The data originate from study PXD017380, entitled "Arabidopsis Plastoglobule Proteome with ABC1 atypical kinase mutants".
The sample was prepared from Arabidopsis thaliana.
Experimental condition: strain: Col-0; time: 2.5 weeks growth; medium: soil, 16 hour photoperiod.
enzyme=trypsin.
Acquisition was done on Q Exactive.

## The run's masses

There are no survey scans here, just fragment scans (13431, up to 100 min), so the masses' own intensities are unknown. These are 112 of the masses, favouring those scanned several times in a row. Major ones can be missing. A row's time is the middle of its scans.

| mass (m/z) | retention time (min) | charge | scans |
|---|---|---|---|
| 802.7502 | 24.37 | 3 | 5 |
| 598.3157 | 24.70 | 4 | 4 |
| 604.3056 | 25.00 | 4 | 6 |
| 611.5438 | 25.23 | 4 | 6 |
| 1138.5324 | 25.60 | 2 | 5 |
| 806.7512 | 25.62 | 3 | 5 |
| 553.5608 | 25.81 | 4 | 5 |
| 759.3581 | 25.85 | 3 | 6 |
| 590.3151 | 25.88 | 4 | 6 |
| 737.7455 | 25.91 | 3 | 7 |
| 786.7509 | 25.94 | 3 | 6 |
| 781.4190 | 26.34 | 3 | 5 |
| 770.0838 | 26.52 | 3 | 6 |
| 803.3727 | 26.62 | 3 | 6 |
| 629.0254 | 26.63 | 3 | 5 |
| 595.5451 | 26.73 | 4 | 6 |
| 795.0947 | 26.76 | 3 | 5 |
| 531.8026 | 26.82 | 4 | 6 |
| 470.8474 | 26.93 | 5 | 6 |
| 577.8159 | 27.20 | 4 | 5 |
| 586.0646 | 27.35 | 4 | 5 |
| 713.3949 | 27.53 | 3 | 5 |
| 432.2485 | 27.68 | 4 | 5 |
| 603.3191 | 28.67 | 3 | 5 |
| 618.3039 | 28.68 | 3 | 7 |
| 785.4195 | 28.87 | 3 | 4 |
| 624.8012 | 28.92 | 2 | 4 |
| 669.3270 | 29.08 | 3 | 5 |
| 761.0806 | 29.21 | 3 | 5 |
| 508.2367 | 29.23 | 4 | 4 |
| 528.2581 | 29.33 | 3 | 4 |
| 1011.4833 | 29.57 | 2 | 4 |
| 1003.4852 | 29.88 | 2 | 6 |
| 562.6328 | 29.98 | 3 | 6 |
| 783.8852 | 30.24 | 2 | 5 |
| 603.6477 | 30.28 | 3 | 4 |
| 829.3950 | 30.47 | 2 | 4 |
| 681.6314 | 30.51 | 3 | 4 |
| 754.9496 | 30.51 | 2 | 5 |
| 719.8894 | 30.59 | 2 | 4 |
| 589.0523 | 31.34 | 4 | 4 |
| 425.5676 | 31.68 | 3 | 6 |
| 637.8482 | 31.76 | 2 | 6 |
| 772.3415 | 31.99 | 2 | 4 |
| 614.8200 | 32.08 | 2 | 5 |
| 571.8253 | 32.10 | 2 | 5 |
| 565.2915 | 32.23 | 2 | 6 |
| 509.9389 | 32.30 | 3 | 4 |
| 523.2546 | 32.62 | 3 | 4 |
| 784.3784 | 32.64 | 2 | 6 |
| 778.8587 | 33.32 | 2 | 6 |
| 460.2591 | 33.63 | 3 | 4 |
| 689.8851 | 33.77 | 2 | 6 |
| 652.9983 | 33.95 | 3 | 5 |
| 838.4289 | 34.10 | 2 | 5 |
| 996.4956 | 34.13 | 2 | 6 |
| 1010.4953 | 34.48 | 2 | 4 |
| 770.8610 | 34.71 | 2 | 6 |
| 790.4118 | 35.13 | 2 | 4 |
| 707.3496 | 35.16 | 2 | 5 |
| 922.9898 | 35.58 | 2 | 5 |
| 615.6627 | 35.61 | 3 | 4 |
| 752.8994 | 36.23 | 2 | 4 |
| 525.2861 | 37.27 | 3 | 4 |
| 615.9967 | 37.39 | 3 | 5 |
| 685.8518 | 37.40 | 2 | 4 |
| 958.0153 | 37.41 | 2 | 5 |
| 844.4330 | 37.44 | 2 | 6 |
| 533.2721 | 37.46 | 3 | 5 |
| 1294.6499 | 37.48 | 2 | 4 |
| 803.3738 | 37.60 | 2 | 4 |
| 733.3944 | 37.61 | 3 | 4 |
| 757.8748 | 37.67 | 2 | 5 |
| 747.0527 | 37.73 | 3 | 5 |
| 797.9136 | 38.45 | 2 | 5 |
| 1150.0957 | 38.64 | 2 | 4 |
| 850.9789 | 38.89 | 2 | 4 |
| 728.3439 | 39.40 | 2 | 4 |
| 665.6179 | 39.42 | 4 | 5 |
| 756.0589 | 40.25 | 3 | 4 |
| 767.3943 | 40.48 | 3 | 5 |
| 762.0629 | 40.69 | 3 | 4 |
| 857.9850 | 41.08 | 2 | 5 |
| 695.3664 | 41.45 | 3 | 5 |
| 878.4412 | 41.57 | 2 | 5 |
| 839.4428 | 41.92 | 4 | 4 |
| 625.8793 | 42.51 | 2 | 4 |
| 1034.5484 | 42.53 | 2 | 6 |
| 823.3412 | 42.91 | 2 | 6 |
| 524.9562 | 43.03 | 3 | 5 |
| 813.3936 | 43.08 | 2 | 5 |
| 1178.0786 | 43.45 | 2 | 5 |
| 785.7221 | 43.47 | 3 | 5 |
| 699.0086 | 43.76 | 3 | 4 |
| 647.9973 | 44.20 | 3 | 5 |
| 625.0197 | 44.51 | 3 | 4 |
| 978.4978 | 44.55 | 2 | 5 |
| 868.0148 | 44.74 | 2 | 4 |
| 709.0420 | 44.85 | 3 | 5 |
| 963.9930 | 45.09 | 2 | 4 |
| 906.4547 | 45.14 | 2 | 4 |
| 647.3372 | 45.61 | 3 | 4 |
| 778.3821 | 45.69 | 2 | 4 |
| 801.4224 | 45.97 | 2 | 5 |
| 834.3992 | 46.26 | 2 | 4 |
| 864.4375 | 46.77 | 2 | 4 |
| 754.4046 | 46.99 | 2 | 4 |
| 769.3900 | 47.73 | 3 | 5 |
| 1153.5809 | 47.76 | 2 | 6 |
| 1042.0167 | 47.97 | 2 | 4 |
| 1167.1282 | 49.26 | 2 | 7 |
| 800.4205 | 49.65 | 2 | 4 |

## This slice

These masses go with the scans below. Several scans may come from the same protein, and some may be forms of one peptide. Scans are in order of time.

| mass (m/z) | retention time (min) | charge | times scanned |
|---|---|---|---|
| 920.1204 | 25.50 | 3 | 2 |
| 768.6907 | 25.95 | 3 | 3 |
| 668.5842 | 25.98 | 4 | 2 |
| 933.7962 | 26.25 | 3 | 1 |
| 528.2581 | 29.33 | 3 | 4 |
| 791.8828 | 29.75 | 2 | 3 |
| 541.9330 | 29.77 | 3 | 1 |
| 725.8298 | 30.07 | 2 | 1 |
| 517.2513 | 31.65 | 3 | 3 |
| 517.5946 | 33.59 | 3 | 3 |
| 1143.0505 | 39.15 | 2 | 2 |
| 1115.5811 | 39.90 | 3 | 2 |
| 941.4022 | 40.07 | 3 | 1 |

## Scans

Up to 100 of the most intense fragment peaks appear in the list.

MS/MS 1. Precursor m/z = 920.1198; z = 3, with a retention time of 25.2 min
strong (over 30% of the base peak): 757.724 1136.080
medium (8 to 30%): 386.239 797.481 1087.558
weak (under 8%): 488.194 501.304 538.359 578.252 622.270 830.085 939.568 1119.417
Plausible peptides: {"AAEDTPPATASSDSSSTTAAAAP(ox)AKVPAAK": "25%", "AAEDTPPATASSDSSSTTAAAAPAKVP(ox)AAK": "10%"}
Localization is not certain.
Annotated peaks (best match):
ion	m/z
y4	386.239
b5	488.194
y8	797.481
y10	939.568
y24(2+)	1087.558
y25(2+)	1136.080

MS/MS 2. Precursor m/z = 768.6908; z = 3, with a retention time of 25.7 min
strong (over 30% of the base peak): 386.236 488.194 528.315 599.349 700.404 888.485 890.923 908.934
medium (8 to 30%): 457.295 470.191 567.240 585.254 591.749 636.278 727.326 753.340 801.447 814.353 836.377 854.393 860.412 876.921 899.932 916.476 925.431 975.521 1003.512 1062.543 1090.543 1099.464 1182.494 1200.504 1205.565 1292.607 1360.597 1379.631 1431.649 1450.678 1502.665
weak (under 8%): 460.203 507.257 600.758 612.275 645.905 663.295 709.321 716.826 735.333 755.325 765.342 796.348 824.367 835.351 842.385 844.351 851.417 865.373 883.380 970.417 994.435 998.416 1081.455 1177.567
Plausible peptides: {"AAEDTPPATASSDSS(fo)STTAAAAPAK": "40%", "AAEDTPPATASSDSSS(fo)TTAAAAPAK": "20%", "AAEDTPPATASSDS(fo)SSTTAAAAPAK": "20%"}
Localization is not certain.
Annotated peaks (best match):
ion	m/z
y4	386.236
a5	460.203
b5-18	470.191
b5	488.194
y6	528.315
b6-18	567.240
b6	585.254
y7	599.349
y8	700.404
y16-18(2+)	716.826
b8-18	735.333
b8	753.340
y9	801.447
b9-18	836.377
b9	854.393
y19(2+)	860.412
y10	888.485
y20-18(2+)	899.932
y20(2+)	908.934
b10	925.431
b11-18	994.435
y11	1003.512
y12	1090.543
y13	1205.565
y14	1292.607
y15	1379.631
y16	1450.678

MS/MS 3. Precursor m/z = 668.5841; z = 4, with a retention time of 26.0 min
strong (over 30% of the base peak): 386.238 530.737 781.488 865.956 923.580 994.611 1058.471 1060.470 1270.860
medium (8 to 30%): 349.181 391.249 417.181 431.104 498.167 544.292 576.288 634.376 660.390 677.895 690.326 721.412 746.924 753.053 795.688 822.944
Plausible peptides: {"AEDTPPATASSDSSSTTAAAAPAKVPAAK": "90%"}
Annotated peaks:
ion	m/z
y4	386.238
y8(2+)	391.249
y14(2+)	634.376
y15(2+)	677.895
y16(2+)	721.412
y8	781.488
y19(2+)	865.956
y10	923.580
y11	994.611

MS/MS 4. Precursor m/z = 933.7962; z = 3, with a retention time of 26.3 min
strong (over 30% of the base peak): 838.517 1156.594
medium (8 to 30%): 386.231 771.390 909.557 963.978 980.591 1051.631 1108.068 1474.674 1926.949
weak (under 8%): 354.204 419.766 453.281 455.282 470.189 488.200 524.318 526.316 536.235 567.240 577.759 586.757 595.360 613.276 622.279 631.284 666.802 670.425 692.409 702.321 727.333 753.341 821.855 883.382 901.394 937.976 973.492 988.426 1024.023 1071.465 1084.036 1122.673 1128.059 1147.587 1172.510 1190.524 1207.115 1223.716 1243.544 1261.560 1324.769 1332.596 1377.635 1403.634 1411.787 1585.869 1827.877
Relative to scan 3, the neutral mass is about 128.06 Da heavier. Shifted by that mass, divided by the ion's charge: scan 3's y8 to 909.557 (y9 here), y8(2+) to 455.282 (y9(2+) here), y10 to 1051.631 (y11 here), y11 to 1122.673 (y12 here).
Plausible peptides: {"AAEDTPPATASSDSSSTTAAAAPAK(cam)VPAAK": "60%", "AAEDTPPATASSDSSSTTAAAAPAKVPAAK(cam)": "10%"}
Localization is not certain.
Annotated peaks (best match):
ion	m/z
y8(2+)	419.766
int PAK(cam)V	453.281
y9(2+)	455.282
b5-18	470.189
b5	488.200
y11(2+)	526.316
b6-18	567.240
y6	670.425
b8	753.341
y8	838.517
y9	909.557
y20(2+)	937.976
y21(2+)	973.492
y10	980.591
y22(2+)	1024.023
y11	1051.631
y24(2+)	1108.068
y12	1122.673
y25-18(2+)	1147.587
y25(2+)	1156.594
y26(2+)	1207.115
y13	1223.716
y14	1324.769
y15	1411.787
y17	1585.869

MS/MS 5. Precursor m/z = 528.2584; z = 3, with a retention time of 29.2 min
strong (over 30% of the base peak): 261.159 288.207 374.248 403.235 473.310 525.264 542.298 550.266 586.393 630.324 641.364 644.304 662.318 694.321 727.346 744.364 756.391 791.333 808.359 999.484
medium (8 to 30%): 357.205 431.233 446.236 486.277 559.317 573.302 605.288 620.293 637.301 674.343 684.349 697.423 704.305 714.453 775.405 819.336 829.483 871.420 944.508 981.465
Plausible peptides: {"TDKP(ox)FGINGSM(ox)DLR": "70%"}
Annotated peaks:
ion	m/z
y2	288.207
y3	403.235
int P(ox)FGI	431.233
y4	550.266
y5-64	573.302
b5	605.288
y6-64	630.324
y5	637.301
b6-18	644.304
b6	662.318
y6	694.321
y7-64	744.364
b7	775.405
y7-17	791.333
y7	808.359
b8-18	871.420

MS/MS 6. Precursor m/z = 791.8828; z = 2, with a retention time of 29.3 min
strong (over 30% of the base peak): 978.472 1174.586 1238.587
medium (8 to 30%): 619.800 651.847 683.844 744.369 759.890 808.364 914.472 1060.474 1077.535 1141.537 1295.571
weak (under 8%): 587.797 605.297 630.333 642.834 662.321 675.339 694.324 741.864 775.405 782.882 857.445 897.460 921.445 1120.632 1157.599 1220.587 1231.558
Plausible peptides: {"TDKP(ox)FGINGSM(ox)DLR": "40%"}
Annotated peaks:
ion	m/z
y11-64(2+)	587.797
b5	605.297
y11(2+)	619.800
y12-64(2+)	651.847
b6	662.321
y12-17(2+)	675.339
y12(2+)	683.844
y6	694.324
y7-64	744.369
parent-64(2+)	759.890
b7	775.405
parent-18(2+)	782.882
y7	808.364
y9-64	914.472
y8	921.445
y9	978.472
y11-64	1174.586
y11-18	1220.587
y11	1238.587
b12	1295.571

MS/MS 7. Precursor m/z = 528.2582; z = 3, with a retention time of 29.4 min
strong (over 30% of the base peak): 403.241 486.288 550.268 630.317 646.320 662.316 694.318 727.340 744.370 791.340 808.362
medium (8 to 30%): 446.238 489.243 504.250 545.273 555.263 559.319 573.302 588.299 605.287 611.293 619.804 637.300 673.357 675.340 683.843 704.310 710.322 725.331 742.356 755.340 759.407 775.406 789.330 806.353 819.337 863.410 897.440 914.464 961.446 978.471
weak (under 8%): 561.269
Plausible peptides: {"TDKP(ox)FGINGSM(ox)DLR": "75%"}
Annotated peaks:
ion	m/z
int KP(ox)FG	446.238
int DKP(ox)F	504.250
int P(ox)FGIN	545.273
y4	550.268
y5-64	573.302
b5	605.287
y11-17(2+)	611.293
y11(2+)	619.804
y5	637.300
b6	662.316
y12-17(2+)	675.340
y12(2+)	683.843
y6	694.318
y7-64	744.370
b7	775.406
y7-17	791.340
y7	808.362
y9-17	961.446
y9	978.471

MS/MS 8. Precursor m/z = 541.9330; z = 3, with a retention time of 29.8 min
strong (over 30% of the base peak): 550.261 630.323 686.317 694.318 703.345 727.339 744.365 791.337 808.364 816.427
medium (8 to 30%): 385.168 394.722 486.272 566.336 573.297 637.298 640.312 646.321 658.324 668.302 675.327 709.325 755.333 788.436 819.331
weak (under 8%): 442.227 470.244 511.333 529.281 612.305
Plausible peptides: none found

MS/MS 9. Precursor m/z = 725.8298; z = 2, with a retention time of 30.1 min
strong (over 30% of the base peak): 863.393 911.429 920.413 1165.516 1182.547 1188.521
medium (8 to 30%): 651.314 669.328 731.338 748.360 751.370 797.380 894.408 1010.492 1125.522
Plausible peptides: {"YVDKYGANVDGYS": "99%"}
Annotated peaks:
ion	m/z
b5-18	651.314
b5	669.328
b7	797.380
b8-17	894.408
b8	911.429
b9	1010.492
b10	1125.522
b11-17	1165.516
b11	1182.547
y11	1188.521

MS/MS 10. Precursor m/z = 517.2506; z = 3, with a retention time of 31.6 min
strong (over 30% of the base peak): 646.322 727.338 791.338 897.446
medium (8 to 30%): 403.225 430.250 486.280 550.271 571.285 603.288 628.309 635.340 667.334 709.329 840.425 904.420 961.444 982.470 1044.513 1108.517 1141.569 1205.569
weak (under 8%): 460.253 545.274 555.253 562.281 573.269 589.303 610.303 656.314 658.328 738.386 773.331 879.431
Plausible peptides: {"TDKPFGIN(-nh3)GSM(ox)DLR": "70%"}
Annotated peaks:
ion	m/z
y4	550.271
b5-18	571.285
b5	589.303
y11(2+)	603.288
b6-18	628.309
y12-64(2+)	635.340
b6	646.322
y12-18(2+)	658.328
y12(2+)	667.334
y7-64	727.338
y7-18	773.331
y7	791.338
y8-64	840.425
y9-64	897.446
y8	904.420
y9	961.444
b10-18	982.470
y10-64	1044.513
y10	1108.517
y11-64	1141.569
y11	1205.569

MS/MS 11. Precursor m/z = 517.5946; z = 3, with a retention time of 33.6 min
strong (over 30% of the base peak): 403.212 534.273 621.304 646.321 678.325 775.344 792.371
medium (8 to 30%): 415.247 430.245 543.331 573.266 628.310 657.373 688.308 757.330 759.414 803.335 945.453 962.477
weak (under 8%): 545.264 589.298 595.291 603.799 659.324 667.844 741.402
Plausible peptides: {"TDKPFGINGSMDLR": "99%"}
Annotated peaks:
ion	m/z
int KPFG	430.245
y4	534.273
b5	589.298
y11-17(2+)	595.291
y11(2+)	603.799
y5	621.304
b6-18	628.310
b6	646.321
y12(2+)	667.844
y6	678.325
b7-18	741.402
b7	759.414
y7-17	775.344
y7	792.371
y9-17	945.453
y9	962.477

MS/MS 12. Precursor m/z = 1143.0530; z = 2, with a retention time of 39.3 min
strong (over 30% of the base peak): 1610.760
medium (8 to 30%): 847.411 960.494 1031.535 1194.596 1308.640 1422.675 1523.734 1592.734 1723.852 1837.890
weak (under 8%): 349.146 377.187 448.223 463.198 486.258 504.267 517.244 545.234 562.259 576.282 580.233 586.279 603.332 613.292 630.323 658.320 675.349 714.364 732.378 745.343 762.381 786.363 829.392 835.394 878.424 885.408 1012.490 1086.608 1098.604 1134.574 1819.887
Plausible peptides: {"VNYANISTNNYALDEVEEVK": "99%"}
Annotated peaks:
ion	m/z
b3	377.187
b4	448.223
int NYAN	463.198
y4-18	486.258
y4	504.267
b5-17	545.234
b5	562.259
y5	603.332
b6-17	658.320
b6	675.349
y6-18	714.364
y6	732.378
b7-17	745.343
b7	762.381
y7-18	829.392
y7	847.411
y8	960.494
y9	1031.535
y10	1194.596
y11	1308.640
y12	1422.675
y13	1523.734
y14-18	1592.734
y14	1610.760
y15	1723.852
y16-18	1819.887
y16	1837.890

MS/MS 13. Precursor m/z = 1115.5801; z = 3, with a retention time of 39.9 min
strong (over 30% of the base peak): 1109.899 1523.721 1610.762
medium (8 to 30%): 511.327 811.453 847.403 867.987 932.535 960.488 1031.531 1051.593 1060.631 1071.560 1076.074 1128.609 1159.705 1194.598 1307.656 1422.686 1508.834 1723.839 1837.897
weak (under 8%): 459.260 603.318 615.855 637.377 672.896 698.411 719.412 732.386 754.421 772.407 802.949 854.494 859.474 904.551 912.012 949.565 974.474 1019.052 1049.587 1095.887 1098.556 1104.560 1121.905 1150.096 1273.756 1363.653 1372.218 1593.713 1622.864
Against scan 12, this peptide measures about 1059.63 Da heavier. Shared peaks include that scan's y8, y9, y10, y12, y13, y14, y15 and y16.
Plausible peptides: {"YPVVVRFAKVNYANISTNNYALDEVEEVK": "99%"}
Annotated peaks:
ion	m/z
b4	459.260
b11(2+)	637.377
y6	732.386
b13(2+)	754.421
b14(2+)	811.453
y7	847.403
b15-17(2+)	859.474
b15(2+)	867.987
b8	932.535
y8	960.488
b18(2+)	1019.052
y9	1031.531
b9	1060.631
b19(2+)	1076.074
parent-17(3+)	1109.899
b10	1159.705
y10	1194.598
b11	1273.756
y23-17(2+)	1307.656
y12	1422.686
y13	1523.721
y14-17	1593.713
y14	1610.762
y15	1723.839
y16	1837.897

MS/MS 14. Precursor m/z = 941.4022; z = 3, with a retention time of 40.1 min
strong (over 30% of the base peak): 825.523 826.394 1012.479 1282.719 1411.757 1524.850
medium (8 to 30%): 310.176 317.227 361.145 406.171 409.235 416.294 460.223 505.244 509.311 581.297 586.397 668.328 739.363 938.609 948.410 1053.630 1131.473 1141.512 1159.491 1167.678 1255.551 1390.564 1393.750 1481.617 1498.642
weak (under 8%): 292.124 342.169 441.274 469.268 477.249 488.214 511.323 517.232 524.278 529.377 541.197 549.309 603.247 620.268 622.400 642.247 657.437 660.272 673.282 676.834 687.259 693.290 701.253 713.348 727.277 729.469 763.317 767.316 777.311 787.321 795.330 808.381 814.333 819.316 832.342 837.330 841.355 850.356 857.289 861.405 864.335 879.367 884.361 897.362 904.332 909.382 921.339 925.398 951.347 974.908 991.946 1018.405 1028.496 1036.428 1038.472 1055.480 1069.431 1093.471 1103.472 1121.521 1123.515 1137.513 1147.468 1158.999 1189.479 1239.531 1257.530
Plausible peptides: {"YGANVDGYSPIYNENEWSASGDVYK with an aluminium ion in place of three protons (+23.958 Da) (unlocalised)": "90%"}
Annotated peaks:
ion	m/z
b3	292.124
y2	310.176
b4	406.171
a5	477.249
b5-17	488.214
b5	505.244
y4	524.278
y5	581.297
y6	668.328
b7	701.253
y7	739.363
y8-18	808.381
y8	826.394
b9	951.347
y9	1012.479
y10-18	1123.515
y10	1141.512
y20(2+)	1159.491
y11	1255.551
y22-17(2+)	1257.530
y13-17	1481.617
y13	1498.642

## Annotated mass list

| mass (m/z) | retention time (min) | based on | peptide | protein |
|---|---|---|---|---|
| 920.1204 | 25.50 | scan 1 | AAEDTPPATASSDSSSTTAAAAP(ox)AKVPAAK (only a guess) | PSAE2, if the peptide is right |
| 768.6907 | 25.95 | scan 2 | AAEDTPPATASSDSS(fo)STTAAAAPAK (site uncertain) | PSAE2 |
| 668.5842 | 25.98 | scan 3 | AEDTPPATASSDSSSTTAAAAPAKVPAAK | PSAE2 |
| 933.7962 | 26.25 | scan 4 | AAEDTPPATASSDSSSTTAAAAPAK(cam)VPAAK (uncertain) | PSAE2, if the peptide is right |
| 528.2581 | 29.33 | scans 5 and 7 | TDKP(ox)FGINGSM(ox)DLR (uncertain) | PSBR, if the peptide is right |
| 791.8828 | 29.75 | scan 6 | TDKP(ox)FGINGSM(ox)DLR (only a guess) | PSBR, if the peptide is right |
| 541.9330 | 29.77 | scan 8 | not assigned | - |
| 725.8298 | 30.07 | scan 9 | YVDKYGANVDGYS | PSBR |
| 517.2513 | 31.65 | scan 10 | TDKPFGIN(-nh3)GSM(ox)DLR (uncertain) | PSBR, if the peptide is right |
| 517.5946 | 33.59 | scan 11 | TDKPFGINGSMDLR | PSBR |
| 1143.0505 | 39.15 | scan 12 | VNYANISTNNYALDEVEEVK | PSAE2 |
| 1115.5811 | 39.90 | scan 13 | YPVVVRFAKVNYANISTNNYALDEVEEVK | PSAE2 |
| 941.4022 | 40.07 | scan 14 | YGANVDGYSPIYNENEWSASGDVYK + an aluminium ion in place of three protons (+23.958 Da) (site open) | PSBR |

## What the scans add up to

- Scans 2, 3, 12 and 13: 4 peptides of Photosystem I reaction center subunit IV B, chloroplastic (PSAE2, Q9S714). These scans cover residues 47-76 and 117-145 of its 145 residues. Scans 1 and 4 may belong here too.
- Scans 9, 11 and 14: 3 peptides of Photosystem II 10 kDa polypeptide, chloroplastic (PSBR, P27202). These scans cover residues 49-62 and 80-108 of its 140 residues. Scans 5, 6, 7 and 10 may belong here too.